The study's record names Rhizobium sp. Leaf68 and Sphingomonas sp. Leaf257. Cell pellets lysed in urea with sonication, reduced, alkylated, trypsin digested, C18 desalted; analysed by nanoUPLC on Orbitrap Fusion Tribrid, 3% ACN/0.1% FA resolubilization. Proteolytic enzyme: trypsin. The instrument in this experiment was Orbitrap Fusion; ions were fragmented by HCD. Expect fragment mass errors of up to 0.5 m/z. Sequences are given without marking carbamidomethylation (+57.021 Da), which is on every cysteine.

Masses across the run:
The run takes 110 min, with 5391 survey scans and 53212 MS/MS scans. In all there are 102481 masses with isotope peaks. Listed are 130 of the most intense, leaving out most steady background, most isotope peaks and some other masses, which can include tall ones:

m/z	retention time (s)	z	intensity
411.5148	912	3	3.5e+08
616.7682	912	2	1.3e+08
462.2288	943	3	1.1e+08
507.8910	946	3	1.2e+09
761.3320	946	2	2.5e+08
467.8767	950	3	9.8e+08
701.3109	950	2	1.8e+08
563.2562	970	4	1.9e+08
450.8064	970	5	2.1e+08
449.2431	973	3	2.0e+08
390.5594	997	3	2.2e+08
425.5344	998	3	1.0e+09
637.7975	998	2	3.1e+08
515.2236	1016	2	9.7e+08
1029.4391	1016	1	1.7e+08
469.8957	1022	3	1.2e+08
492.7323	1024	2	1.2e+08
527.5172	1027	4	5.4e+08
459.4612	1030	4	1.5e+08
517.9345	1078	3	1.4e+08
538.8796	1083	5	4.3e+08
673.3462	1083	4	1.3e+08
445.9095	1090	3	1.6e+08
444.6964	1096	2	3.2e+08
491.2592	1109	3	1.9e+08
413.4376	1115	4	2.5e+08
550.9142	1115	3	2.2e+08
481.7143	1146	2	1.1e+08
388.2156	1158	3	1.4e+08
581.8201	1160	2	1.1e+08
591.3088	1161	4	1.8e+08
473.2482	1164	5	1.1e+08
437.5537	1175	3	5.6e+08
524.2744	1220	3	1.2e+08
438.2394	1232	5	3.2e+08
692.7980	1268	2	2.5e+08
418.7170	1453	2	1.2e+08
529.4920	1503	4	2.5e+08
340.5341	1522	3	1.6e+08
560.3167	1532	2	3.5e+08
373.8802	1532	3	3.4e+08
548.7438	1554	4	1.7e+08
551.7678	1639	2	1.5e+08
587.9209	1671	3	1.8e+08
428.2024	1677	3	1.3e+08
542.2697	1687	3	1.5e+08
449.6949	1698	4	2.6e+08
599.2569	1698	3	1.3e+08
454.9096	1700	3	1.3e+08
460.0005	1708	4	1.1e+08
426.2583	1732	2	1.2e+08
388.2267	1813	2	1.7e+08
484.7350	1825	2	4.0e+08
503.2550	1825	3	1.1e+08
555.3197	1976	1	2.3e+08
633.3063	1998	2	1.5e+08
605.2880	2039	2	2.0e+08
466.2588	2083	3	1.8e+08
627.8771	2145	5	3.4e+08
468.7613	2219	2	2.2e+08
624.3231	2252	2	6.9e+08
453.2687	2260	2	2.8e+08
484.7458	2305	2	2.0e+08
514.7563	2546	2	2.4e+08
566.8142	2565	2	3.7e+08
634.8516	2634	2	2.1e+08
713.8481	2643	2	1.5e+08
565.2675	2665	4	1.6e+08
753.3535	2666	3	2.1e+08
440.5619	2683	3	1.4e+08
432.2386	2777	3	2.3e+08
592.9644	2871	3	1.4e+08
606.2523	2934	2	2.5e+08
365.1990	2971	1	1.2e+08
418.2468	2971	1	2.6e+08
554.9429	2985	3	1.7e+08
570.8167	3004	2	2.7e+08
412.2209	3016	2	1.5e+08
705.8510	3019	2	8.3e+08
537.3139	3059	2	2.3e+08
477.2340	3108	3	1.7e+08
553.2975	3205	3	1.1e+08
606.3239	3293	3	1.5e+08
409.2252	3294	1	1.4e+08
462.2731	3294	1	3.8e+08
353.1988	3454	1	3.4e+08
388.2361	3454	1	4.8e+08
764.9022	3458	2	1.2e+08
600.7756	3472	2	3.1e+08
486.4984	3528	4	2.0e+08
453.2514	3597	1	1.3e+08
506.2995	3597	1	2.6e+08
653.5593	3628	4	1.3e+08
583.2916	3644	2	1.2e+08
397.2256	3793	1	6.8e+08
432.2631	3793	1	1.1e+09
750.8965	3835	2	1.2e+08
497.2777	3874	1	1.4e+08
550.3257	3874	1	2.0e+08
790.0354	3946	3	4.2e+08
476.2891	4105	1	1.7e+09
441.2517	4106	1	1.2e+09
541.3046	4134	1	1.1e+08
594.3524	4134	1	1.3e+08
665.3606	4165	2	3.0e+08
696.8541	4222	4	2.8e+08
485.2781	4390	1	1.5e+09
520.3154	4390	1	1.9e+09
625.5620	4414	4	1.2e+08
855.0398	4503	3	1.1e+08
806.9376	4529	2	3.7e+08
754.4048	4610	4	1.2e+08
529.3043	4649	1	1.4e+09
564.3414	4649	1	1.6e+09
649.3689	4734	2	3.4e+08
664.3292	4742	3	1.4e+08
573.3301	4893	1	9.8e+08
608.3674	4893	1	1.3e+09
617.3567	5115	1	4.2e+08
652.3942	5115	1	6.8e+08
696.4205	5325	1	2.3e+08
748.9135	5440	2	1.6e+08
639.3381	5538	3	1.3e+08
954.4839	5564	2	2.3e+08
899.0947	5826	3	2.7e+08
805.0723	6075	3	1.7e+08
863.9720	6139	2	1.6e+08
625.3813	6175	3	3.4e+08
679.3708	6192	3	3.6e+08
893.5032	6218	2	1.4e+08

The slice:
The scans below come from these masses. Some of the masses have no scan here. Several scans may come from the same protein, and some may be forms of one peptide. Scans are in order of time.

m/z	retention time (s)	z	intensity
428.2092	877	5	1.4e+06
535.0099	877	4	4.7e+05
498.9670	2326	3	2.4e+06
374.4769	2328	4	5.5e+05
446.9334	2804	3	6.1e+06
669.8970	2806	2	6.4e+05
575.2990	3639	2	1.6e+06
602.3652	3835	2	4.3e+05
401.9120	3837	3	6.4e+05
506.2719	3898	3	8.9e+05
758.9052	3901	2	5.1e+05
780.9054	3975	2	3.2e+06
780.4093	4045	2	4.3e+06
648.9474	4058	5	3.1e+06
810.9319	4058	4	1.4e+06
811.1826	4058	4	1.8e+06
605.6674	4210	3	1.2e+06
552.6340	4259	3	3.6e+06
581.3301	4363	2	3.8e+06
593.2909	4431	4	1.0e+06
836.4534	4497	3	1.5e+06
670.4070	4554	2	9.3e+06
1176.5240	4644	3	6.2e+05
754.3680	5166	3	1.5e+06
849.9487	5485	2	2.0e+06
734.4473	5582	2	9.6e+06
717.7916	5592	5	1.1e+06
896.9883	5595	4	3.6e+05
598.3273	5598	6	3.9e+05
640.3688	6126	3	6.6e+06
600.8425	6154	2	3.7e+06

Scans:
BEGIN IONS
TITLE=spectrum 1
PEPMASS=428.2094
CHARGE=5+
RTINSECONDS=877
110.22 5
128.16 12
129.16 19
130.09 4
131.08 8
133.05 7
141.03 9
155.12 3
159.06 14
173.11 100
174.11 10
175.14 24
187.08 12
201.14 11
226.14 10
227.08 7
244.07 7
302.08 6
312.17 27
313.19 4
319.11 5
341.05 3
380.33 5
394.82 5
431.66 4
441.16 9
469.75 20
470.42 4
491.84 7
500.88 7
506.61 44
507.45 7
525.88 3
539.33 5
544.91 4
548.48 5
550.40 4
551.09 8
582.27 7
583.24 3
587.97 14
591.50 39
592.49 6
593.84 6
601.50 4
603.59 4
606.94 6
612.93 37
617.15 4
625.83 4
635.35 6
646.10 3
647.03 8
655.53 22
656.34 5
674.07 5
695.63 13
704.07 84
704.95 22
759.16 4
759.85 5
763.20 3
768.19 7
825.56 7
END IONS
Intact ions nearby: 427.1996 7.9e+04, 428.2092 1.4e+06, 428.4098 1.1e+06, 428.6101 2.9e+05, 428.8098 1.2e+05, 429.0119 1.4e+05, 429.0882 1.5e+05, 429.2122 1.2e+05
Assignment: TVTGEDQPKGGRFEGHEHR
How sure: 99%
From: Thioesterase (NS319_18755, A0A147HRA1, Sphingomonas sanguinis)
Peak labels: 173.11 [a2], 704.07 [y12 2+], 591.50 [y10 2+], 612.93 [y16 3+], 312.17 [y2], 175.14 [y1], 655.53 [y11 2+], 469.75 [y12 3+ or b9-H2O 2+], 201.14 [b2], 441.16 [y3], 825.56 [y14 2+], 302.08 [b3], 635.35 [y5], 110.22 [immonium H]

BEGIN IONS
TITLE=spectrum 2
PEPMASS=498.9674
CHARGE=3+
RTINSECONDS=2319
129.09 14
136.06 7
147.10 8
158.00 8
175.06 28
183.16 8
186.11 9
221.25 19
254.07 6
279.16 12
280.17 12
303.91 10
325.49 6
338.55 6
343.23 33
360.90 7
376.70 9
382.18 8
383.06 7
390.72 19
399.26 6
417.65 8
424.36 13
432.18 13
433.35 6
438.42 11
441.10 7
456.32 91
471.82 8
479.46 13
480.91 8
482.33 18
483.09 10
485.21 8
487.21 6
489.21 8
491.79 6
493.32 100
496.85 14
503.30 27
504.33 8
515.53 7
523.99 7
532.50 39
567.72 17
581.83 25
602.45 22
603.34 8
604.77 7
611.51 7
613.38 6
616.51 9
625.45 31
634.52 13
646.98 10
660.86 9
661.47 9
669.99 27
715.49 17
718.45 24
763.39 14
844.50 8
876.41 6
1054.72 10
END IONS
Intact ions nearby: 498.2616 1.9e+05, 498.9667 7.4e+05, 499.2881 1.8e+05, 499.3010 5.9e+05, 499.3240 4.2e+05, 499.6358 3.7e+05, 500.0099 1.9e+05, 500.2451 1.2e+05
Assignment: RAGRPIEIVAVSAR
How sure: 99%
From: Homoserine dehydrogenase (N4G62_08580, A0ABU5LQ63, Sphingomonas sanguinis)
Peak labels: 493.32 [precursor-H2O 3+], 532.50 [b10 2+], 625.45 [b12 2+], 175.06 [y1], 503.30 [y5], 669.99 [y13 2+], 581.83 [b11 2+], 602.45 [y6], 390.72 [b7 2+], 221.25 [b4 2+], 715.49 [y7], 496.85 [b9 2+], 129.09 [a1], 432.18 [y4], 479.46 [y9 2+], 634.52 [y12 2+], 438.42 [b8-H2O 2+], 1054.72 [y10], 660.86 [b13 2+ or y13-H2O 2+], 616.51 [b12-H2O 2+], 485.21 [y5-H2O], 603.34 [y6 iso1], 844.50 [y8], 504.33 [y5 iso1]

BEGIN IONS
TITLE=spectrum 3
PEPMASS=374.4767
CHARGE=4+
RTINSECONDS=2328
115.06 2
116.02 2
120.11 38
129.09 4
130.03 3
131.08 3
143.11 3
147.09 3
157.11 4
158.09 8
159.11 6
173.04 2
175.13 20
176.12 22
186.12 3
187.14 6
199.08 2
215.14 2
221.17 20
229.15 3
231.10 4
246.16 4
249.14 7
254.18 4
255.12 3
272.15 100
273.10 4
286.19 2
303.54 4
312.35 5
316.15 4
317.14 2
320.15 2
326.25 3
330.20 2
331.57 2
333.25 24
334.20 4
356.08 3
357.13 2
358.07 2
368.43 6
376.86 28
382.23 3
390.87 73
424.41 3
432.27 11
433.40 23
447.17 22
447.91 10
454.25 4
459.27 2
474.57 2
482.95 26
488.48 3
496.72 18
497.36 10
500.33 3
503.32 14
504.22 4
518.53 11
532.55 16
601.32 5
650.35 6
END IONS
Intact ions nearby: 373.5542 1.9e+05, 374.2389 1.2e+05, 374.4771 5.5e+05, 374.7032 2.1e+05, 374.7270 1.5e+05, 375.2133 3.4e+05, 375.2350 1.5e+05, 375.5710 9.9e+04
Same neutral mass as scan 2, in a different charge state and at about the same time. The peaks in common include that scan's b4 2+, b7 2+, b9 2+, b10 2+, y1, y4 and y5.
Assignment: RAGRPIEIVAVSAR
How sure: 99%
From: Homoserine dehydrogenase (N4G62_08580, A0ABU5LQ63, Sphingomonas sanguinis)
Peak labels: 390.87 [b7 2+], 333.25 [y3], 447.17 [y13 3+ or b8 2+], 175.13 [y1], 221.17 [b4 2+], 496.72 [b9 2+], 532.55 [b10 2+], 503.32 [y5], 432.27 [y4], 129.09 [a1], 504.22 [y5 iso1], 246.16 [y2]

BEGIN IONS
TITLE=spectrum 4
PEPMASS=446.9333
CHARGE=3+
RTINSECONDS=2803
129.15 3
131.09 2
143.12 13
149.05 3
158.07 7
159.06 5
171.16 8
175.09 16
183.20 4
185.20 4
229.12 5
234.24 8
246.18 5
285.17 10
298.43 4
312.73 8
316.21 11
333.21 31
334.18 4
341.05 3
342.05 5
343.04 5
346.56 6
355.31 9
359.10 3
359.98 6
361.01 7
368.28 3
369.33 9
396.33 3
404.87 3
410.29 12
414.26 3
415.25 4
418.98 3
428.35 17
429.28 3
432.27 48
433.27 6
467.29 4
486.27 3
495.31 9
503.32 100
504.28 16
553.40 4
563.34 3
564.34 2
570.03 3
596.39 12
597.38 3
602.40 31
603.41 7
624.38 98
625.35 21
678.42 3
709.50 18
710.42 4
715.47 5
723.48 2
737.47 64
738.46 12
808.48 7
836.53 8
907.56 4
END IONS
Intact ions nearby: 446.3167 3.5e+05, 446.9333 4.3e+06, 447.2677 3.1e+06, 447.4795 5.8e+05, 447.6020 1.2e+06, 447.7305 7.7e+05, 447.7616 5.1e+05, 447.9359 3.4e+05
Compared with scan 3, this peptide measures about 156.10 Da lighter. Shared peaks include scan 3's y1, y2, y3, y4 and y5. Shifted by that mass, divided by the ion's charge: scan 3's b4 2+ to 143.12 (b3 2+ here), b7 2+ to 312.73 (b6 2+ here).
Assignment: AGRPIEIVAVSAR
How sure: 99%
From: Homoserine dehydrogenase (N4G62_08580, A0ABU5LQ63, Sphingomonas sanguinis)
Peak labels: 503.32 [y5], 624.38 [b6], 737.47 [b7], 432.27 [y4], 602.40 [y6], 333.21 [y3], 625.35 [b6 iso1], 709.50 [a7], 175.09 [y1], 504.28 [y5 iso1], 143.12 [b3 2+], 738.46 [b7 iso1], 316.21 [y3-NH3], 285.17 [b3], 369.33 [b7 2+], 495.31 [b5], 836.53 [b8], 312.73 [b6 2+], 603.41 [y6 iso1], 433.27 [y4 iso1], 715.47 [y7], 246.18 [y2], 229.12 [y2-NH3], 907.56 [b9], 415.25 [y4-NH3], 486.27 [y5-NH3], 129.15 [b2]

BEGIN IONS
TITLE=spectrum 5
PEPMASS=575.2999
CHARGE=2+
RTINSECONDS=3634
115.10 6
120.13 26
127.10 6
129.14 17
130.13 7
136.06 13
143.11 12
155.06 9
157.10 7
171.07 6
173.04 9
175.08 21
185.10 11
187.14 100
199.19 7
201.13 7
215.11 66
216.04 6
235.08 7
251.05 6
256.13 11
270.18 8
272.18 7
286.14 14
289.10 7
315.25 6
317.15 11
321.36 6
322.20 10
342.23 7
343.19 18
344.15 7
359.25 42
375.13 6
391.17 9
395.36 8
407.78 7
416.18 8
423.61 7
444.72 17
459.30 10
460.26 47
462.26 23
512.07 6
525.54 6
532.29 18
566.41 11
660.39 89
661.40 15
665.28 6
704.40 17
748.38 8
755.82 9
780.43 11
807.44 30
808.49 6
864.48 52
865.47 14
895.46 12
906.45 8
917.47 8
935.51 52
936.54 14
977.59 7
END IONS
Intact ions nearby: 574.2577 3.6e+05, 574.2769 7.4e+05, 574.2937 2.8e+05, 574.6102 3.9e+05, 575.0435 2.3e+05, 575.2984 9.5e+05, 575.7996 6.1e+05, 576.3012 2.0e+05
Assignment: DVAGFSLTPSR
How sure: 99%
From: alpha-L-fucosidase (NS258_06455, A0A147JA63, Sphingomonas sanguinis)
Peak labels: 187.14 [a2], 660.39 [y6], 215.11 [b2], 864.48 [y8], 935.51 [y9], 460.26 [y4], 359.25 [y3], 807.44 [y7], 120.13 [immonium F], 462.26 [a5], 175.08 [y1], 343.19 [b4], 661.40 [y6 iso1], 936.54 [y9 iso1], 865.47 [y8 iso1], 286.14 [b3], 566.41 [precursor-H2O 2+], 459.30 [y9-H2O 2+], 917.47 [y9-H2O], 342.23 [y3-NH3], 157.10 [y1-H2O], 808.49 [y7 iso1], 315.25 [a4]

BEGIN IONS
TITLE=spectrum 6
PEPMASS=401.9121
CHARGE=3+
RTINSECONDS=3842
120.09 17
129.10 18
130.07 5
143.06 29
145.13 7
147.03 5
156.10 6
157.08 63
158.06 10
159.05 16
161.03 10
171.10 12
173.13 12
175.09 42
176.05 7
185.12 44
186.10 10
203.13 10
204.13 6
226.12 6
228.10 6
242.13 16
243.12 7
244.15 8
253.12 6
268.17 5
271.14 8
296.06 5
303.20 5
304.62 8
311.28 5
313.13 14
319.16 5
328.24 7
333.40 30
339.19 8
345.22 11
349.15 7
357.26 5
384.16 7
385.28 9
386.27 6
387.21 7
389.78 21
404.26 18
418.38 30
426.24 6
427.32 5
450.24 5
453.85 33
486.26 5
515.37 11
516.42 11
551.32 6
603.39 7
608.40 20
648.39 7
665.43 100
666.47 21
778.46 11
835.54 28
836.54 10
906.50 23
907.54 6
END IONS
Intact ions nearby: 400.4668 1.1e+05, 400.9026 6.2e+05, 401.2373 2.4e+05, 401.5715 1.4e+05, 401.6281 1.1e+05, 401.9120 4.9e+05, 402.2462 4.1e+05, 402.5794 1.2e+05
Assignment: LAIAGIGGFTKR
How sure: 99%
From: alpha-L-fucosidase (NS258_06455, A0A147JA63, Sphingomonas sanguinis)
Peak labels: 665.43 [y6], 157.08 [y1-H2O or a2], 185.12 [b2], 175.09 [y1], 453.85 [y9 2+], 333.40 [y6 2+], 418.38 [y8 2+], 835.54 [y8], 906.50 [y9], 666.47 [y6 iso1], 389.78 [y7 2+], 608.40 [y5], 404.26 [y3], 120.09 [immonium F], 778.46 [y7], 515.37 [b11 2+], 836.54 [y8 iso1], 387.21 [y3-NH3], 648.39 [y6-NH3], 426.24 [b5], 907.54 [y9 iso1], 551.32 [y4], 303.20 [y2]

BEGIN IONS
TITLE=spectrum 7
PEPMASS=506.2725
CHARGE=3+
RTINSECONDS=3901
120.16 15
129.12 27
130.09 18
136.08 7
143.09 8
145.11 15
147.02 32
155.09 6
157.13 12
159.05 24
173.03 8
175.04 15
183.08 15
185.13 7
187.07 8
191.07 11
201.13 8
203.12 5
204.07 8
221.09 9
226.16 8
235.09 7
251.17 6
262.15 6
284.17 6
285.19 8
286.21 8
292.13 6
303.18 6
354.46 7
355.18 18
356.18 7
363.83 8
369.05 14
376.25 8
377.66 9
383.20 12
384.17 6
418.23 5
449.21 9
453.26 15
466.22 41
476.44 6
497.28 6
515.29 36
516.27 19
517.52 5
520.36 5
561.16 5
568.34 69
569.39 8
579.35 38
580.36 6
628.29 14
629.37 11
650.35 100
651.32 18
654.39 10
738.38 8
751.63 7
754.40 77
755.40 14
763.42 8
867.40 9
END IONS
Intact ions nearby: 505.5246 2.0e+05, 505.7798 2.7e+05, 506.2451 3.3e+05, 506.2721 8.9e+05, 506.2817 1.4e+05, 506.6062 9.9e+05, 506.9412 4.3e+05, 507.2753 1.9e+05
Assignment: RQPADWIAIYQR
How sure: 99%
From: Thioesterase (NS319_18755, A0A147HRA1, Sphingomonas sanguinis)
Peak labels: 650.35 [y5], 754.40 [b6], 568.34 [y9 2+ or b5], 466.22 [y3], 579.35 [y4], 129.12 [a1], 159.05 [immonium W], 651.32 [y5 iso1], 175.04 [y1], 453.26 [b4], 755.40 [b6 iso1], 157.13 [y1-H2O], 449.21 [y3-NH3], 377.66 [b6 2+], 867.40 [b7], 285.19 [b2 or y2-H2O], 763.42 [y6], 136.08 [immonium Y], 580.36 [y4 iso1], 303.18 [y2]

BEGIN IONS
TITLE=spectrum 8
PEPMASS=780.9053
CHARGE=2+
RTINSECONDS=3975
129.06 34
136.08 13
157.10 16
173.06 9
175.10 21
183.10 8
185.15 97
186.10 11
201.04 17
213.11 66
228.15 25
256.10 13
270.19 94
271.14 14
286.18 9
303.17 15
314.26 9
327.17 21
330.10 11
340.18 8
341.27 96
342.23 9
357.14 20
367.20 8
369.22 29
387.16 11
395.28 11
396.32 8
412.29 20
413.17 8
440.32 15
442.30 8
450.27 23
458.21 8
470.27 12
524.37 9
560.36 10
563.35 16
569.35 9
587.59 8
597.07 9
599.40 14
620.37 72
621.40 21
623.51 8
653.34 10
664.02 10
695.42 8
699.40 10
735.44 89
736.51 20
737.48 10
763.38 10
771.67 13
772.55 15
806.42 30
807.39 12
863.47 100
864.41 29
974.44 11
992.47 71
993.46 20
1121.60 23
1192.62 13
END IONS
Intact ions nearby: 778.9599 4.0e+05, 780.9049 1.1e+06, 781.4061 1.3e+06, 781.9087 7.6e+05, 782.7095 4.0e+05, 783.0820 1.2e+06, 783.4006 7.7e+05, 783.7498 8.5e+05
Assignment: LVGVAEEGAN[Deamidated]GLFQR
How sure: 98%
From: Homoserine dehydrogenase (N4G62_08580, A0ABU5LQ63, Sphingomonas sanguinis)
Peak labels: 863.47 [y8], 185.15 [a2], 341.27 [a4], 270.19 [b3], 735.44 [y6], 620.37 [y5], 992.47 [y9], 213.11 [b2], 806.42 [y7], 864.41 [y8 iso1], 369.22 [b4], 450.27 [y3], 1121.60 [y10], 621.40 [y5 iso1], 175.10 [y1], 736.51 [y6 iso1], 412.29 [a5], 993.46 [y9 iso1], 157.10 [y1-H2O], 563.35 [y4], 303.17 [y2], 440.32 [b5], 1192.62 [y11], 807.39 [y7 iso1], 974.44 [y9-H2O], 597.07 [y11 2+], 569.35 [b6], 286.18 [y2-NH3]

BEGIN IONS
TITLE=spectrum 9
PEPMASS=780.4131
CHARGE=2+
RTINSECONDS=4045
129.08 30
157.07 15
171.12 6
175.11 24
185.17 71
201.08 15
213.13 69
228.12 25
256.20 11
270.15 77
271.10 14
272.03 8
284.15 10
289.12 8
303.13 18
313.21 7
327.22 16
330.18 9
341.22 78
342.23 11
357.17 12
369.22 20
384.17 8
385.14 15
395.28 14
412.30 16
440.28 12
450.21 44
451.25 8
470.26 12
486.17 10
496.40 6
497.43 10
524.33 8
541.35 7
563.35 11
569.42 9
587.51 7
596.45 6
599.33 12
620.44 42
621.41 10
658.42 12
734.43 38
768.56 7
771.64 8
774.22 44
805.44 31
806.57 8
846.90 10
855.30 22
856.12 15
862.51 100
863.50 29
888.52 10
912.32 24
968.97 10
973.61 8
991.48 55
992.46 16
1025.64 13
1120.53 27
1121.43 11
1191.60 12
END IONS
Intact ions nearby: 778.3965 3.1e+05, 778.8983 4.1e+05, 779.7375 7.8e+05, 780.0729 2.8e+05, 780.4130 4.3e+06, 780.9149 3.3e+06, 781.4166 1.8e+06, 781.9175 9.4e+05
Compared with scan 8, this peptide measures about 0.98 Da lighter. Shared peaks include that scan's b4, b5, b6, y1, y2, y3, y4 and y5.
Assignment: LVGVAEEGANGLFQR
How sure: 99%
From: Homoserine dehydrogenase (N4G62_08580, A0ABU5LQ63, Sphingomonas sanguinis)
Peak labels: 862.51 [y8], 341.22 [a4], 270.15 [b3], 185.17 [a2], 213.13 [b2], 991.48 [y9], 450.21 [y3], 620.44 [y5], 734.43 [y6], 805.44 [y7], 863.50 [y8 iso1], 1120.53 [y10], 175.11 [y1], 369.22 [b4], 303.13 [y2], 992.46 [y9 iso1], 412.30 [a5], 157.07 [y1-H2O], 440.28 [b5], 1191.60 [y11], 563.35 [y4], 1121.43 [y10 iso1], 621.41 [y5 iso1], 569.42 [b6], 771.64 [precursor-H2O 2+], 973.61 [y9-H2O], 806.57 [y7 iso1], 451.25 [y3 iso1], 541.35 [a6], 587.51 [y11-H2O 2+], 496.40 [y9 2+], 596.45 [y11 2+]

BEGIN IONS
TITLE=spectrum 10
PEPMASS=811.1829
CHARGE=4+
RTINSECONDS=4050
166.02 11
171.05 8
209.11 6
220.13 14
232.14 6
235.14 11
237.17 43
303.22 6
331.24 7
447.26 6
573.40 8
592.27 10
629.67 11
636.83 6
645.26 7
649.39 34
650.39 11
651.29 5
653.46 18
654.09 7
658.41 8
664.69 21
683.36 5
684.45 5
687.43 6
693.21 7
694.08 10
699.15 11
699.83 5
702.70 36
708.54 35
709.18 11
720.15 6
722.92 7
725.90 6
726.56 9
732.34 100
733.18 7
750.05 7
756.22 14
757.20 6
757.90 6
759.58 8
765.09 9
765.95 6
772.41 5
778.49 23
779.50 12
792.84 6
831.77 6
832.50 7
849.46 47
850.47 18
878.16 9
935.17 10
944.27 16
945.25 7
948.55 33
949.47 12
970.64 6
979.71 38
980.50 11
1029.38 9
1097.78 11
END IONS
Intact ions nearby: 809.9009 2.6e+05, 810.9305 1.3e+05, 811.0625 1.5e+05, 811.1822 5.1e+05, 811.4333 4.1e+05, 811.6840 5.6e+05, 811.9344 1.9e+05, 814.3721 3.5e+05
Assignment: VHPHLVPLDHPLAHVTGSTNAVVAEGNFVGR as its M+1 isotope
How sure: 98%
From: Homoserine dehydrogenase (N4G62_08580, A0ABU5LQ63, Sphingomonas sanguinis)
Peak labels: 732.34 [b21 3+], 849.46 [y8], 237.17 [b2], 708.54 [b20 3+], 649.39 [y6], 948.55 [y9], 778.49 [y7], 850.47 [y8 iso1], 779.50 [y7 iso1], 949.47 [y9 iso1], 650.39 [y6 iso1], 629.67 [y19 3+], 1097.78 [b21 2+], 592.27 [y5], 765.09 [b22 3+], 573.40 [b10 2+], 331.24 [y3], 232.14 [y2], 209.11 [a2], 447.26 [b8 2+], 683.36 [b6]

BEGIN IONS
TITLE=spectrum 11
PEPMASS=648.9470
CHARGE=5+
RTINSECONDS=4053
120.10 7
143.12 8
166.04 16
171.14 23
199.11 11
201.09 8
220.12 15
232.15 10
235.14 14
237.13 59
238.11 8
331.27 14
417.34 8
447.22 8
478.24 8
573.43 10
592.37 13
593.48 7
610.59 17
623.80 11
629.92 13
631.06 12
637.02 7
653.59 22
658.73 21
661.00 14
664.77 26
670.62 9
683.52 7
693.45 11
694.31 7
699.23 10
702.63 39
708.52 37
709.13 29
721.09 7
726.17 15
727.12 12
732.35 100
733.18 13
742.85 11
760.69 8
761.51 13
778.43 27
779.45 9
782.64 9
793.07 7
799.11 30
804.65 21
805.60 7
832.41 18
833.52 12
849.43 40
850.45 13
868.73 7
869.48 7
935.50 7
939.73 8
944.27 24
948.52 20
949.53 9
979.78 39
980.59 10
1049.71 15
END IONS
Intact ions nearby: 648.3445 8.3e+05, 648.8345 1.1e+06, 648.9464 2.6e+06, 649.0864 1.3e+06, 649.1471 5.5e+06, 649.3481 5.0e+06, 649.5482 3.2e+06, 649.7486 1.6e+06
Assignment: VHPHLVPLDHPLAHVTGSTNAVVAEGNFVGR
How sure: 98%
From: Homoserine dehydrogenase (N4G62_08580, A0ABU5LQ63, Sphingomonas sanguinis)
Peak labels: 732.35 [b21 3+], 237.13 [b2], 849.43 [y8], 708.52 [b20 3+], 778.43 [y7], 948.52 [y9], 832.41 [y8-NH3 or b15 2+], 331.27 [y3], 850.45 [y8 iso1], 592.37 [y5], 232.15 [y2], 573.43 [b10 2+], 782.64 [b14 2+], 949.53 [y9 iso1], 779.45 [y7 iso1], 447.22 [b8 2+], 478.24 [y4], 683.52 [b6], 120.10 [immonium F], 593.48 [y5 iso1]

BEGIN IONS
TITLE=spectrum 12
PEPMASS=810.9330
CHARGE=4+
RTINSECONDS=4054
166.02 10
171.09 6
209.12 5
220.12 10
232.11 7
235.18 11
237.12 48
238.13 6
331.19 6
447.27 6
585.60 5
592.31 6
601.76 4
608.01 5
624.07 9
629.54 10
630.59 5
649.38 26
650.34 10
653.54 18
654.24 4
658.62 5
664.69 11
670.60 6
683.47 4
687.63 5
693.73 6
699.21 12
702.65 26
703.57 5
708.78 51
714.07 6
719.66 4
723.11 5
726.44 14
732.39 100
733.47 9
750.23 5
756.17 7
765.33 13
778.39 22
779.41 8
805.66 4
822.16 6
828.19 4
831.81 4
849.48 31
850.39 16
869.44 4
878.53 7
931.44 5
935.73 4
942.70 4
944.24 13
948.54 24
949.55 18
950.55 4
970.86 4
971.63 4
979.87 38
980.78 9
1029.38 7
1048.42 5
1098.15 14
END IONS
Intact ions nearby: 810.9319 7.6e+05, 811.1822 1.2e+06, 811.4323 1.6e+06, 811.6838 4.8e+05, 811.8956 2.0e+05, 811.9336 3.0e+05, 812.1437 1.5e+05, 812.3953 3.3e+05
The same neutral mass as scan 11, at another charge and at about the same time. Recurring here: scan 11's b20 3+, b21 3+, y2, y3, y5, y7, y8 and y9.
Assignment: VHPHLVPLDHPLAHVTGSTNAVVAEGNFVGR
How sure: 99%
From: Homoserine dehydrogenase (N4G62_08580, A0ABU5LQ63, Sphingomonas sanguinis)
Peak labels: 732.39 [b21 3+], 708.78 [b20 3+], 237.12 [b2], 849.48 [y8], 649.38 [y6], 948.54 [y9], 778.39 [y7], 949.55 [y9 iso1], 850.39 [y8 iso1], 765.33 [b22 3+], 629.54 [y19 3+], 650.34 [y6 iso1], 220.12 [b2-NH3], 779.41 [y7 iso1], 232.11 [y2], 447.27 [b8 2+], 592.31 [y5], 714.07 [b13 2+], 331.19 [y3], 209.12 [a2], 683.47 [b6]

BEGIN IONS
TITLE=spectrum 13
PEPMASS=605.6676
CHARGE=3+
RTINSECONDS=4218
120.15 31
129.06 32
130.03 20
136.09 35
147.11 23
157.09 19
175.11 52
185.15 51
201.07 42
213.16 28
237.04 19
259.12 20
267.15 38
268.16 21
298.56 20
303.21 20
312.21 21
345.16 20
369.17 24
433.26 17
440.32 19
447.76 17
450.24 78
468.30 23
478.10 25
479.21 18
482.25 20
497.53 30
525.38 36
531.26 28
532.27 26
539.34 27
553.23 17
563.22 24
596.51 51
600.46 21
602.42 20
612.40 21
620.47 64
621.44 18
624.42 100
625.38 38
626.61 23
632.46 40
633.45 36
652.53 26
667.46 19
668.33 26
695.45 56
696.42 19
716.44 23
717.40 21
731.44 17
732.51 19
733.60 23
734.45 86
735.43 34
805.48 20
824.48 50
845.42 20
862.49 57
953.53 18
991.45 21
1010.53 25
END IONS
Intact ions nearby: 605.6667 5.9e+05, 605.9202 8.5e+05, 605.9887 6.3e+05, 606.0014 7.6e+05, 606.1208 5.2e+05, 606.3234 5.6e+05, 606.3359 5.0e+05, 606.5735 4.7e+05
Compared with scan 9, this peptide measures about 255.17 Da heavier. Shared peaks include scan 9's y3, y4, y5, y6, y7, y8, y9 and y11 2+. Moved by the same mass: scan 9's b2 to 468.30 (b4 here), b3 to 525.38 (b5 here), b4 to 624.42 (b6 here), b5 to 695.45 (b7 here), b6 to 824.48 (b8 here).
Assignment: VRLVGVAEEGANGLFQR
How sure: 99%
From: Homoserine dehydrogenase (N4G62_08580, A0ABU5LQ63, Sphingomonas sanguinis)
Peak labels: 624.42 [b6], 734.45 [y6], 450.24 [y3], 620.47 [y5], 862.49 [y8], 695.45 [b7], 175.11 [y1], 596.51 [y11 2+], 185.15 [b3 2+], 824.48 [b8], 625.38 [b6 iso1], 525.38 [b5], 735.43 [y6 iso1], 129.06 [b2 2+], 120.15 [immonium F], 1010.53 [b10], 369.17 [b3], 563.22 [y4], 468.30 [b4], 991.45 [y9], 845.42 [y8-NH3], 303.21 [y2], 805.48 [y7], 157.09 [y1-H2O], 696.42 [b7 iso1], 667.46 [a7], 440.32 [a4], 621.44 [y5 iso1], 953.53 [b9], 433.26 [y3-NH3]

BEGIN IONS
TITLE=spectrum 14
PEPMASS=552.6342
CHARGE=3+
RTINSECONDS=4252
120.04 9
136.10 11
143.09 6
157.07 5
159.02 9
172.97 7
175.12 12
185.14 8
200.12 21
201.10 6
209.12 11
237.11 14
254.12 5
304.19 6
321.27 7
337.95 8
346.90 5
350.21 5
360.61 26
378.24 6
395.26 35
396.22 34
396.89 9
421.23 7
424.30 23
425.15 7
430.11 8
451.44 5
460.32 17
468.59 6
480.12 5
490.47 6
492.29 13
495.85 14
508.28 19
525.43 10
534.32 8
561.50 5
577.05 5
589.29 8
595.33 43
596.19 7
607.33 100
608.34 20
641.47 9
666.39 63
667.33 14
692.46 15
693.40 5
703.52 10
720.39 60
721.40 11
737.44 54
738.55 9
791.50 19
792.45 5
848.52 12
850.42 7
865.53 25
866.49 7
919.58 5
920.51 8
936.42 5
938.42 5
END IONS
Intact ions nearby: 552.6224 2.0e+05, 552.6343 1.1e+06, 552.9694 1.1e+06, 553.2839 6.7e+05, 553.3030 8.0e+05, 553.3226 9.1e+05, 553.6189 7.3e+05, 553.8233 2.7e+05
Assignment: HVLAADIAQAASLGYR
How sure: 99%
From: Homoserine dehydrogenase (N4G62_08580, A0ABU5LQ63, Sphingomonas sanguinis)
Peak labels: 607.33 [b6], 666.39 [y6], 720.39 [b7], 737.44 [y7], 595.33 [y5], 395.26 [y3], 865.53 [y8], 424.30 [y8-H2O 2+], 608.34 [b6 iso1], 791.50 [b8], 508.28 [y4], 692.46 [a7], 237.11 [b2], 667.33 [y6 iso1], 495.85 [b10 2+], 492.29 [b5], 175.12 [y1], 136.10 [immonium Y], 721.40 [b7 iso1], 209.12 [a2], 525.43 [y10 2+], 738.55 [y7 iso1], 589.29 [b6-H2O], 596.19 [y5 iso1], 321.27 [y2-NH3], 866.49 [y8 iso1], 421.23 [b4], 304.19 [b6 2+], 378.24 [y3-NH3], 919.58 [b9], 157.07 [y1-H2O], 936.42 [y9], 792.45 [b8 iso1], 350.21 [b3]

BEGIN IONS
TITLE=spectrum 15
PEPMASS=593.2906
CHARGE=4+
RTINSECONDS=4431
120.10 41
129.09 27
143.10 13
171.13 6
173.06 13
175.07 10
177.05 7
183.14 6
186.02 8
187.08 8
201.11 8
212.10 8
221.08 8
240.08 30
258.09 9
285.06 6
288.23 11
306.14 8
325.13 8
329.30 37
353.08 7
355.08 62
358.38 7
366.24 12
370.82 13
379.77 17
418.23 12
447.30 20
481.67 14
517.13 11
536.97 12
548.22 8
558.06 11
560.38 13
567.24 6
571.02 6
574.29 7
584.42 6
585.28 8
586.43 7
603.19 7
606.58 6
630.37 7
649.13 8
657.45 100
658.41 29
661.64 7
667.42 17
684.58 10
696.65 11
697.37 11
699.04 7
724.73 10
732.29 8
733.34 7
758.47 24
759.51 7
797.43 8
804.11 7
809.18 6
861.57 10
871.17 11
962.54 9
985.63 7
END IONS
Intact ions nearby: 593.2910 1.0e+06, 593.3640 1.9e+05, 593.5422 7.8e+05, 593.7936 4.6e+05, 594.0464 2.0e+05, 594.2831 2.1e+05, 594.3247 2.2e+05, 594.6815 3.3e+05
Assignment: EQIDLHWDADGQGFTPLSGKR
How sure: 99%
From: Ubiquinone biosynthesis O-methyltransferase (ubiG, A0A7Y7UT10, Sphingomonas sanguinis)
Peak labels: 657.45 [y6], 120.10 [immonium F], 329.30 [y6 2+], 240.08 [b2-H2O], 658.41 [y6 iso1], 758.47 [y7], 447.30 [y4], 379.77 [y7 2+], 667.42 [y13 2+ or y18 3+], 560.38 [y5], 536.97 [y10-H2O 2+], 175.07 [y1], 962.54 [y9], 258.09 [b2], 574.29 [y11 2+], 759.51 [y7 iso1]

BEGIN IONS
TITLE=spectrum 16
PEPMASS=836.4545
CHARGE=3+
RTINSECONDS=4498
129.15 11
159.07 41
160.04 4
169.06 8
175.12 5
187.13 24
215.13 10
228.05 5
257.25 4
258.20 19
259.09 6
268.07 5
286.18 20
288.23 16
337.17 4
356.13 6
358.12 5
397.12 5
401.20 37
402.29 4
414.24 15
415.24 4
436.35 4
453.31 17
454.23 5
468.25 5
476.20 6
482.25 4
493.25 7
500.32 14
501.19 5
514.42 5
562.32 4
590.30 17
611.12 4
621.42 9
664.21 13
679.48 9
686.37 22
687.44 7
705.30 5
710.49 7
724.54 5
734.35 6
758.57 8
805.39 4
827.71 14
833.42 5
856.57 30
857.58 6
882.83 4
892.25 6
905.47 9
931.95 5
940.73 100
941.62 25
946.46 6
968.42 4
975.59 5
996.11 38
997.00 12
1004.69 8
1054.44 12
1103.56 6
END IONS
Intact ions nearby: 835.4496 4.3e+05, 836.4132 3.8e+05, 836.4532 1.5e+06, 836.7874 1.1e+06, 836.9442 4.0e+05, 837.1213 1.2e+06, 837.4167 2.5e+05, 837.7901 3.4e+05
Assignment: TIWVQPAPVAGKPASVTVDMGQVR
How sure: 99%
From: alpha-L-fucosidase (NS258_06455, A0A147JA63, Sphingomonas sanguinis)
Peak labels: 940.73 [y19 2+], 159.07 [immonium W], 401.20 [b3], 856.57 [y17 2+], 187.13 [a2], 453.31 [y8 2+], 590.30 [y5], 500.32 [b4], 1054.44 [y21 2+], 215.13 [b2], 905.47 [y8], 621.42 [y12-H2O 2+ or y19-H2O 3+], 758.57 [y15 2+], 1103.56 [b11-NH3], 175.12 [y1], 501.19 [b4 iso1], 975.59 [b9-NH3], 705.30 [y6], 257.25 [y2-NH3]

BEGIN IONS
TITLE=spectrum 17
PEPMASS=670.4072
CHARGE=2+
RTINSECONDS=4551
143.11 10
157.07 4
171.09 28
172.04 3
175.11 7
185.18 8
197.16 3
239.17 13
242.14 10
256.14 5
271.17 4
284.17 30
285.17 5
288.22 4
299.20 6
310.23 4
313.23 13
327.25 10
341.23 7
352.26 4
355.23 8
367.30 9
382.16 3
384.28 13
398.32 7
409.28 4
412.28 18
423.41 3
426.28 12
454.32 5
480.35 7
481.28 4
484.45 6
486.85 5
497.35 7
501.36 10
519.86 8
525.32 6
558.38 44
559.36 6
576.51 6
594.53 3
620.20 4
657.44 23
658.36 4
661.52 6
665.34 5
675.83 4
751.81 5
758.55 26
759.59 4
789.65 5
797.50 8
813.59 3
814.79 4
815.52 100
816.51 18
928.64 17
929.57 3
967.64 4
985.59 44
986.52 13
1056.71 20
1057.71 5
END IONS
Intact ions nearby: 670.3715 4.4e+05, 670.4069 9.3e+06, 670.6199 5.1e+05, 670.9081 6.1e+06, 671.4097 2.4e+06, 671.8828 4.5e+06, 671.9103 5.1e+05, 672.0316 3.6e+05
Assignment: VALAGLGTVGGGVIR
How sure: 99%
From: Homoserine dehydrogenase (N4G62_08580, A0ABU5LQ63, Sphingomonas sanguinis)
Peak labels: 815.52 [y9], 558.38 [y6], 985.59 [y11], 284.17 [b3], 171.09 [b2], 758.55 [y8], 657.44 [y7], 1056.71 [y12], 412.28 [b5], 816.51 [y9 iso1], 928.64 [y10], 986.52 [y11 iso1], 384.28 [a5], 426.28 [y4-H2O], 327.25 [a4], 143.11 [a2], 501.36 [y5], 355.23 [b4], 797.50 [y9-H2O], 497.35 [a6], 175.11 [y1], 559.36 [y6 iso1], 525.32 [b6], 661.52 [precursor-H2O 2+], 1057.71 [y12 iso1], 665.34 [b8-H2O], 271.17 [y2-NH3], 759.59 [y8 iso1], 157.07 [y1-H2O], 967.64 [y11-H2O], 658.36 [y7 iso1], 288.22 [y2], 929.57 [y10 iso1]

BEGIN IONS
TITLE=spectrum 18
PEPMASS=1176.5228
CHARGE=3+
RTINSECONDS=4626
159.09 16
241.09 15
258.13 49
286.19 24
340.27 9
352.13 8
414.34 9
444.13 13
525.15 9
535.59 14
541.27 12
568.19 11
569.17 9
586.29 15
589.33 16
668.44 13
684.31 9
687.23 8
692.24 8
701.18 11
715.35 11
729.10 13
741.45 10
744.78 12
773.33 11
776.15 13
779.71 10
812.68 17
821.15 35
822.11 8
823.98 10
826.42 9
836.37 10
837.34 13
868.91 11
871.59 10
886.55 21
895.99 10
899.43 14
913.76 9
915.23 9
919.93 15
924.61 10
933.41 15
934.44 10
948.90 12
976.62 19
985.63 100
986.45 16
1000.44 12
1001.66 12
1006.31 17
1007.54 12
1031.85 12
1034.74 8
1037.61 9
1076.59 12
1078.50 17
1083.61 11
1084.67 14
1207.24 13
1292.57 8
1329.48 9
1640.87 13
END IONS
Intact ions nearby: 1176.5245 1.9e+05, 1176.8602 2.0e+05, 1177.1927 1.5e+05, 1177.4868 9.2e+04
Assignment: WVGNEDGIAGDPCWPTMPNHPYVQSEGNSGVR as its M+1 isotope
How sure: 90%
From: alpha-L-fucosidase (NS258_06455, A0A147JA63, Sphingomonas sanguinis)
Peak labels: 985.63 [y18 2+], 258.13 [a2], 821.15 [y15 2+], 286.19 [b2], 886.55 [y16 2+], 976.62 [y18-H2O 2+], 1078.50 [y19 2+], 159.09 [immonium W], 589.33 [y6], 586.29 [b5], 933.41 [y9], 1207.24 [y21 2+], 1640.87 [y15], 568.19 [b5-H2O], 715.35 [y13 2+], 701.18 [b6], 871.59 [b8], 934.44 [y9 iso1], 684.31 [b6-NH3], 1292.57 [y12]

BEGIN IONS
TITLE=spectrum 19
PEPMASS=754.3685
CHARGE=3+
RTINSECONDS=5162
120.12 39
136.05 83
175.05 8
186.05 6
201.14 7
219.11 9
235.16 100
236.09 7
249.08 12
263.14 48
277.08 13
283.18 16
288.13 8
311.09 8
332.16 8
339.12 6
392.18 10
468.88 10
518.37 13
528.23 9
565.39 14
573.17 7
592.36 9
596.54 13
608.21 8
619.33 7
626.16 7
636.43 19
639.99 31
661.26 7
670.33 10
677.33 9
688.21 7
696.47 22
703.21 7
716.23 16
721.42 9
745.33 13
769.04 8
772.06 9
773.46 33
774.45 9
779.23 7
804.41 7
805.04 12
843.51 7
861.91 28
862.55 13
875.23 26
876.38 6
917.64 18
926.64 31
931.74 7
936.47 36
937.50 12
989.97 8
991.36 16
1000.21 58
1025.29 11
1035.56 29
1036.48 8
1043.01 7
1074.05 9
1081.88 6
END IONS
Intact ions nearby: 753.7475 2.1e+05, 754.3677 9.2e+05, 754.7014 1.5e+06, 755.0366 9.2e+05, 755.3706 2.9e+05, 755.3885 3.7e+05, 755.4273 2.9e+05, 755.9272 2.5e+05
Assignment: VYFEDTDLSGVVYHANYLR
How sure: 99%
From: Thioesterase (NS319_18755, A0A147HRA1, Sphingomonas sanguinis)
Peak labels: 235.16 [a2], 136.05 [immonium Y], 1000.21 [y17 2+], 263.14 [b2], 120.12 [immonium F], 936.47 [y7], 773.46 [y6], 639.99 [y11 2+], 926.64 [y16 2+], 1035.56 [y8], 861.91 [y15 2+], 696.47 [y12 2+], 636.43 [y5], 917.64 [y16-H2O 2+], 283.18 [y4 2+], 565.39 [y4], 596.54 [y10 2+], 518.37 [y8 2+], 937.50 [y7 iso1], 468.88 [y7 2+], 774.45 [y6 iso1], 721.42 [y18 3+], 1036.48 [y8 iso1], 288.13 [y2], 175.05 [y1], 619.33 [y5-NH3], 1081.88 [y18 2+]

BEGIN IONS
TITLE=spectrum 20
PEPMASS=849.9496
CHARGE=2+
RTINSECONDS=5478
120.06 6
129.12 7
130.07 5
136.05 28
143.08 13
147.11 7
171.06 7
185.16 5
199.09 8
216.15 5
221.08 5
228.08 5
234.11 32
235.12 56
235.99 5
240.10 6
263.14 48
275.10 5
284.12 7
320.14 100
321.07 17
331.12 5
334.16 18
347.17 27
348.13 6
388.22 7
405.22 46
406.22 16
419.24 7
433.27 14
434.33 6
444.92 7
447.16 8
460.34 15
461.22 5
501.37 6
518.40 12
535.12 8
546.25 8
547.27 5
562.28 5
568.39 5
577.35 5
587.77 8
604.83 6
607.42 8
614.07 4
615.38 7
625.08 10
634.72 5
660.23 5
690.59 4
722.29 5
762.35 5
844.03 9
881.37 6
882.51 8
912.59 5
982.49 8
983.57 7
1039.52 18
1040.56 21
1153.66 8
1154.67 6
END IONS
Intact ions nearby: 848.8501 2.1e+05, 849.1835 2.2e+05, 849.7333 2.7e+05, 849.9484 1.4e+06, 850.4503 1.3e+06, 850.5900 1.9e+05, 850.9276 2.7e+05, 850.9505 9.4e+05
Assignment: VYGILNGTCNFILSK
How sure: 99%
From: Homoserine dehydrogenase (N4G62_08580, A0ABU5LQ63, Sphingomonas sanguinis)
Peak labels: 320.14 [b3], 235.12 [a2], 263.14 [b2], 405.22 [a4], 234.11 [y2], 136.05 [immonium Y], 347.17 [y3], 1039.52 [y9], 460.34 [y4], 433.27 [b4], 518.40 [a5], 625.08 [y11-H2O 2+], 1153.66 [y10], 546.25 [b5], 607.42 [y5], 982.49 [y8], 129.12 [y1-H2O], 147.11 [y1], 120.06 [immonium F], 881.37 [y7], 1154.67 [y10 iso1], 577.35 [y10 2+], 216.15 [y2-H2O], 660.23 [b6], 461.22 [y4 iso1]

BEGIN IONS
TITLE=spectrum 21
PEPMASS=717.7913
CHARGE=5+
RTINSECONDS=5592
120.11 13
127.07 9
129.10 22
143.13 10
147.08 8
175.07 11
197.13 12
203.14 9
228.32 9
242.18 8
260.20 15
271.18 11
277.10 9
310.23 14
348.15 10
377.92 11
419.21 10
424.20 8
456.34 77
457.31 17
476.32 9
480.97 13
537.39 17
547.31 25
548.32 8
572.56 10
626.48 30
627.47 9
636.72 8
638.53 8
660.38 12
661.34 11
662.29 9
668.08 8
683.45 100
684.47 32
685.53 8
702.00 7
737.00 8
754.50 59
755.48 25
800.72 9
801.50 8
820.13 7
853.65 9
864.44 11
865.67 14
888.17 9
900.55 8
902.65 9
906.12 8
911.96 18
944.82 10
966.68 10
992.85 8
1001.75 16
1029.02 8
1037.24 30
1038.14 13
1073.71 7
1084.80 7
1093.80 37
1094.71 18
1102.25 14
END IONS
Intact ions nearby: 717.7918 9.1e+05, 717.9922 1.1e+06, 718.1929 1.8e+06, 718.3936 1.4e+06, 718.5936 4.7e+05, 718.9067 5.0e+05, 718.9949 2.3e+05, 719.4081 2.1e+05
Assignment: AMLAHHGLELAQKAEESNAALKFEAAVAGGIPVIK
How sure: 99%
From: Homoserine dehydrogenase (N4G62_08580, A0ABU5LQ63, Sphingomonas sanguinis)
Peak labels: 683.45 [y7], 456.34 [y4], 754.50 [y8], 1093.80 [b21 2+], 684.47 [y7 iso1], 626.48 [y6], 1037.24 [b20 2+], 755.48 [y8 iso1], 129.10 [y1-H2O], 457.31 [y4 iso1], 537.39 [b10 2+], 1001.75 [b19 2+], 260.20 [y2], 865.67 [b16 2+], 120.11 [immonium F], 480.97 [b9 2+], 377.92 [y8 2+], 864.44 [b24 3+], 175.07 [a2], 944.82 [b27 3+], 203.14 [b2], 627.47 [y6 iso1], 853.65 [y9], 147.08 [y1], 242.18 [y2-H2O], 1073.71 [b10]

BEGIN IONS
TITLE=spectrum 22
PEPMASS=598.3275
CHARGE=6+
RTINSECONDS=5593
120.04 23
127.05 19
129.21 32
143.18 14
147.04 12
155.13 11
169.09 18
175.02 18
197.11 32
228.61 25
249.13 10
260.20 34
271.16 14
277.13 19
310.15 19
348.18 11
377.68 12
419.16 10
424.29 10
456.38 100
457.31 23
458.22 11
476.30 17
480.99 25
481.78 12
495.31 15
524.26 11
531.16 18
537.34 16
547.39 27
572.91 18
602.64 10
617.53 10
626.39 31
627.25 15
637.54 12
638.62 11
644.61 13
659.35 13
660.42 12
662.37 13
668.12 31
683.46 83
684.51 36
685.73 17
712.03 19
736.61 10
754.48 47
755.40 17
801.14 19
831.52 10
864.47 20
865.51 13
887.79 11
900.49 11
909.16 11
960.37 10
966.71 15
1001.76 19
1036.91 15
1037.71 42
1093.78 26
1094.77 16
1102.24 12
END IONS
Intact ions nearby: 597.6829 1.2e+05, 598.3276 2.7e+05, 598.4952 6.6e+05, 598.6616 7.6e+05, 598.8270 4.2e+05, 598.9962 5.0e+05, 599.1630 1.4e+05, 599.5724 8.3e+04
Same neutral mass as scan 21, at another charge and at about the same time. Recurring here: that scan's b19 2+, b21 2+, y1, y2, y4, y6, y7 and y8.
Assignment: AMLAHHGLELAQKAEESNAALKFEAAVAGGIPVIK
How sure: 99%
From: Homoserine dehydrogenase (N4G62_08580, A0ABU5LQ63, Sphingomonas sanguinis)
Peak labels: 456.38 [y4], 683.46 [y7], 754.48 [y8], 684.51 [y7 iso1], 260.20 [y2], 668.12 [b19 3+], 626.39 [y6], 1093.78 [b21 2+], 480.99 [b9 2+], 457.31 [y4 iso1], 120.04 [immonium F], 801.14 [b15 2+], 1001.76 [b19 2+], 572.91 [b11 2+], 175.02 [a2], 755.40 [y8 iso1], 537.34 [b10 2+], 627.25 [y6 iso1], 147.04 [y1], 909.16 [b17 2+], 524.26 [b5], 831.52 [b8]

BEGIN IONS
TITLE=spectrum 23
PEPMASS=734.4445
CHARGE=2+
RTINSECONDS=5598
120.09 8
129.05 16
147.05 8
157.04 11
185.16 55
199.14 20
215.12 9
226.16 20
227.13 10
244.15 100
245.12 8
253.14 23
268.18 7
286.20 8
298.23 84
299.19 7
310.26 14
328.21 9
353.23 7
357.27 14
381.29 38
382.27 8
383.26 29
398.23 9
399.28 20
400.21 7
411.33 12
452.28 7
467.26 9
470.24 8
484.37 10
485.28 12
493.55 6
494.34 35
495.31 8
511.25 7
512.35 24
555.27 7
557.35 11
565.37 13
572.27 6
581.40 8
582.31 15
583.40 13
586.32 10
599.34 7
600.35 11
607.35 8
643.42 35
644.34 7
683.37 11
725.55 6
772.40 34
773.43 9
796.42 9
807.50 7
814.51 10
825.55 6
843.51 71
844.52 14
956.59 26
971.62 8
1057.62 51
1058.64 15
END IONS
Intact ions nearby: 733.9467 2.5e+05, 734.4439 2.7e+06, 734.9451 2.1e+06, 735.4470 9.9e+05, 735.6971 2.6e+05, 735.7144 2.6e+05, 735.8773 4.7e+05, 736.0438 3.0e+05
Assignment: LALITLAEGTGAIPK
How sure: 99%
From: Ubiquinone biosynthesis O-methyltransferase (ubiG, A0A7Y7UT10, Sphingomonas sanguinis)
Peak labels: 244.15 [y2], 298.23 [b3], 843.51 [y9], 185.16 [b2], 1057.62 [y11], 494.34 [b5-H2O], 643.42 [y7], 772.40 [y8], 383.26 [a4], 956.59 [y10], 512.35 [b5], 226.16 [y2-H2O], 129.05 [y1-H2O], 1058.64 [y11 iso1], 357.27 [y3], 844.52 [y9 iso1], 485.28 [y5], 411.33 [b4], 157.04 [a2], 484.37 [a5], 586.32 [y6], 773.43 [y8 iso1], 467.26 [y5-H2O], 147.05 [y1], 607.35 [b6-H2O], 807.50 [b8-H2O], 644.34 [y7 iso1], 725.55 [precursor-H2O 2+], 825.55 [b8]

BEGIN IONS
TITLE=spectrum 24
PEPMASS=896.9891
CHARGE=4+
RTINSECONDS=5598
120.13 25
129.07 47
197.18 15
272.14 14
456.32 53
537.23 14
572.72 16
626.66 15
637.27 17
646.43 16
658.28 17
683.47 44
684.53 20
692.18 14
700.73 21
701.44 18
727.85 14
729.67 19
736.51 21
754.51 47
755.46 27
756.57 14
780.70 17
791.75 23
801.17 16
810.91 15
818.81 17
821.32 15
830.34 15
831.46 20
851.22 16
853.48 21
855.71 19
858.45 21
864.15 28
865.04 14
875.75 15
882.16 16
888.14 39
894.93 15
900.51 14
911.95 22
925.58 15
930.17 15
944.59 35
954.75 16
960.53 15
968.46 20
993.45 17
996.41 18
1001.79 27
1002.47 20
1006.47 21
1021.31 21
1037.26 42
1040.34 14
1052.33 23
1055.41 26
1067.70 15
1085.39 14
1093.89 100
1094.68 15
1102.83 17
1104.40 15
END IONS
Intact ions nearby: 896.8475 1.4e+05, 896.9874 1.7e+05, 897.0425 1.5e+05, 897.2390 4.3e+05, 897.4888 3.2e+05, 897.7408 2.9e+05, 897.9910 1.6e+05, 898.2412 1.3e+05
The same neutral mass as scan 22, at another charge and at about the same time. The peaks in common include scan 22's b8, b15 2+, b19 2+, b21 2+, y4, y7 and y8.
Assignment: AMLAHHGLELAQKAEESNAALKFEAAVAGGIPVIK
How sure: 99%
From: Homoserine dehydrogenase (N4G62_08580, A0ABU5LQ63, Sphingomonas sanguinis)
Peak labels: 1093.89 [b21 2+], 456.32 [y4], 754.51 [y8], 129.07 [y1-H2O], 683.47 [y7], 1037.26 [b20 2+], 888.14 [b25 3+], 944.59 [b27 3+], 1001.79 [b19 2+], 755.46 [y8 iso1], 120.13 [immonium F], 736.51 [y8-H2O or b14 2+], 853.48 [y9], 831.46 [b8], 684.53 [y7 iso1], 801.17 [b15 2+], 960.53 [b9]

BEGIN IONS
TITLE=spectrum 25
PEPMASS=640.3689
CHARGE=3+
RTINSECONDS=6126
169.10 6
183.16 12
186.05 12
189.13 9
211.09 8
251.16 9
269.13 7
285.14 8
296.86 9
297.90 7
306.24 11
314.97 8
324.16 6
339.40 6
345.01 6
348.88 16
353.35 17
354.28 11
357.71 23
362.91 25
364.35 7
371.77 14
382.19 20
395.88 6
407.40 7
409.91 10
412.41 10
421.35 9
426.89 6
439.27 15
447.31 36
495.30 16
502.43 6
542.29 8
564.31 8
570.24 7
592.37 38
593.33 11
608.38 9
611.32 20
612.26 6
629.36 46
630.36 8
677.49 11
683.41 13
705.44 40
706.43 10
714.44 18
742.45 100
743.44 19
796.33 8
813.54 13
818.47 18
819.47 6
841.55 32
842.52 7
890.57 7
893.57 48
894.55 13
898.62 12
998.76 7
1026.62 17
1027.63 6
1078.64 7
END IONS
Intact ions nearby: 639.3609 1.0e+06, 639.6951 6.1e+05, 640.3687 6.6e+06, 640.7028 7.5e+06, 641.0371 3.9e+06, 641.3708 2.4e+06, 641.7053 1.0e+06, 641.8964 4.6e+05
Assignment: LRGSQSLVGQPLLMHILG
How sure: 99%
From: Homoserine dehydrogenase (N4G62_08580, A0ABU5LQ63, Sphingomonas sanguinis)
Peak labels: 742.45 [b7], 893.57 [y8], 629.36 [b6], 447.31 [y8 2+], 841.55 [b8], 611.32 [b6-H2O], 743.44 [b7 iso1], 714.44 [a7], 1026.62 [b10], 439.27 [y4], 371.77 [b7 2+], 683.41 [y6], 813.54 [a8], 894.55 [y8 iso1], 898.62 [b9], 421.35 [b8 2+ or y4-H2O], 189.13 [y2], 542.29 [b5], 630.36 [b6 iso1], 570.24 [y5], 842.52 [b8 iso1], 1078.64 [y10], 1027.63 [b10 iso1], 502.43 [y9-H2O 2+]

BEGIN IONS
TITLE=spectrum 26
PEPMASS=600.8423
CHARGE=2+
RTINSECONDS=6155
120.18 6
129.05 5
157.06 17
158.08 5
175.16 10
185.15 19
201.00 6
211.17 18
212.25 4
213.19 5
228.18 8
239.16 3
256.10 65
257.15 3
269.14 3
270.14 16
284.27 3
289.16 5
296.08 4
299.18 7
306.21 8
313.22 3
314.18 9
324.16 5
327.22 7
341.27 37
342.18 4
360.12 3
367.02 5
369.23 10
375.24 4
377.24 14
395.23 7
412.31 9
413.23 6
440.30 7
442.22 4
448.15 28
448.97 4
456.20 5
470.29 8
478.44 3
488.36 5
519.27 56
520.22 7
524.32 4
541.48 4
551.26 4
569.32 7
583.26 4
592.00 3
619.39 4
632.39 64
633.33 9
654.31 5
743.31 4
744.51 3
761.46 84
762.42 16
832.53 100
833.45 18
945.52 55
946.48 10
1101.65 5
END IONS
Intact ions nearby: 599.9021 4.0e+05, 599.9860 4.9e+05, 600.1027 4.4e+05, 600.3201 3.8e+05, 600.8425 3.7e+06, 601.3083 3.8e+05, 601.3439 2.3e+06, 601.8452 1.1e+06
Assignment: VGVLAEIAAAMR
How sure: 99%
From: Homoserine dehydrogenase (N4G62_08580, A0ABU5LQ63, Sphingomonas sanguinis)
Peak labels: 832.53 [y8], 761.46 [y7], 256.10 [b3], 632.39 [y6], 519.27 [y5], 945.52 [y9], 341.27 [a4], 448.15 [y4], 833.45 [y8 iso1], 157.06 [b2], 762.42 [y7 iso1], 377.24 [y3], 175.16 [y1], 369.23 [b4], 946.48 [y9 iso1], 412.31 [a5], 633.33 [y6 iso1], 306.21 [y2], 228.18 [a3], 569.32 [b6], 440.30 [b5], 520.22 [y5 iso1], 129.05 [a2], 1101.65 [y11], 289.16 [y2-NH3], 448.97 [y4 iso1], 743.31 [y7-H2O], 360.12 [y3-NH3], 592.00 [precursor-H2O 2+]

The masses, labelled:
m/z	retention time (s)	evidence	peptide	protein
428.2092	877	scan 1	TVTGEDQPKGGRFEGHEHR	Thioesterase (A0A147HRA1)
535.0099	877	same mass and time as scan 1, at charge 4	TVTGEDQPKGGRFEGHEHR	Thioesterase (A0A147HRA1)
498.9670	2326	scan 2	RAGRPIEIVAVSAR	Homoserine dehydrogenase (A0ABU5LQ63)
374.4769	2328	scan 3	RAGRPIEIVAVSAR	Homoserine dehydrogenase (A0ABU5LQ63)
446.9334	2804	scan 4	AGRPIEIVAVSAR	Homoserine dehydrogenase (A0ABU5LQ63)
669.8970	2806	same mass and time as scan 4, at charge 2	AGRPIEIVAVSAR	Homoserine dehydrogenase (A0ABU5LQ63)
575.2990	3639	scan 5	DVAGFSLTPSR	alpha-L-fucosidase (A0A147JA63)
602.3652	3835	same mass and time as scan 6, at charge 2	LAIAGIGGFTKR	alpha-L-fucosidase (A0A147JA63)
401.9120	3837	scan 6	LAIAGIGGFTKR	alpha-L-fucosidase (A0A147JA63)
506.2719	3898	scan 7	RQPADWIAIYQR	Thioesterase (A0A147HRA1)
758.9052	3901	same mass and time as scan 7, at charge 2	RQPADWIAIYQR	Thioesterase (A0A147HRA1)
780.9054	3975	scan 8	LVGVAEEGAN[Deamidated]GLFQR	Homoserine dehydrogenase (A0ABU5LQ63)
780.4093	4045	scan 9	LVGVAEEGANGLFQR	Homoserine dehydrogenase (A0ABU5LQ63)
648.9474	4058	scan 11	VHPHLVPLDHPLAHVTGSTNAVVAEGNFVGR	Homoserine dehydrogenase (A0ABU5LQ63)
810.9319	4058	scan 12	VHPHLVPLDHPLAHVTGSTNAVVAEGNFVGR	Homoserine dehydrogenase (A0ABU5LQ63)
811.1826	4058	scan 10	VHPHLVPLDHPLAHVTGSTNAVVAEGNFVGR as its M+1 isotope	Homoserine dehydrogenase (A0ABU5LQ63)
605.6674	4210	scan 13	VRLVGVAEEGANGLFQR	Homoserine dehydrogenase (A0ABU5LQ63)
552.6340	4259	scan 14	HVLAADIAQAASLGYR	Homoserine dehydrogenase (A0ABU5LQ63)
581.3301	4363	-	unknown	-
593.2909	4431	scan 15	EQIDLHWDADGQGFTPLSGKR	ubiG
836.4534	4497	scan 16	TIWVQPAPVAGKPASVTVDMGQVR	alpha-L-fucosidase (A0A147JA63)
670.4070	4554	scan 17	VALAGLGTVGGGVIR	Homoserine dehydrogenase (A0ABU5LQ63)
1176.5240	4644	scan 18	WVGNEDGIAGDPCWPTMPNHPYVQSEGNSGVR as its M+1 isotope	alpha-L-fucosidase (A0A147JA63)
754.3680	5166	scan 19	VYFEDTDLSGVVYHANYLR	Thioesterase (A0A147HRA1)
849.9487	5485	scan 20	VYGILNGTCNFILSK	Homoserine dehydrogenase (A0ABU5LQ63)
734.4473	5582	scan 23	LALITLAEGTGAIPK	ubiG
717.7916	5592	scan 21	AMLAHHGLELAQKAEESNAALKFEAAVAGGIPVIK	Homoserine dehydrogenase (A0ABU5LQ63)
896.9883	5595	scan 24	AMLAHHGLELAQKAEESNAALKFEAAVAGGIPVIK	Homoserine dehydrogenase (A0ABU5LQ63)
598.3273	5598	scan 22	AMLAHHGLELAQKAEESNAALKFEAAVAGGIPVIK	Homoserine dehydrogenase (A0ABU5LQ63)
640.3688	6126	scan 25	LRGSQSLVGQPLLMHILG	Homoserine dehydrogenase (A0ABU5LQ63)
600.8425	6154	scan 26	VGVLAEIAAAMR	Homoserine dehydrogenase (A0ABU5LQ63)

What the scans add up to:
- Scans 1, 7 and 19: 3 peptides of Thioesterase (NS319_18755, A0A147HRA1, Sphingomonas sanguinis). These scans cover residues 2-20, 25-43 and 135-146 of its 156 residues.
- Scans 2, 3, 4, 8, 9, 10, 11, 12, 13, 14, 17, 20, 21, 22, 24, 25 and 26: 11 peptides of Homoserine dehydrogenase (N4G62_08580, A0ABU5LQ63, Sphingomonas sanguinis). These scans cover residues 7-21, 33-46, 108-142, 156-170, 232-295, 360-371 and 412-429 of its 429 residues.
- Scans 5, 6, 16 and 18: 4 peptides of alpha-L-fucosidase (NS258_06455, A0A147JA63, Sphingomonas sanguinis). These scans cover residues 241-272, 523-557 and 625-636 of its 636 residues.
- Scans 15 and 23: 2 peptides of Ubiquinone biosynthesis O-methyltransferase (ubiG, A0A7Y7UT10, Sphingomonas sanguinis). These scans cover residues 50-70 and 176-190 of its 245 residues.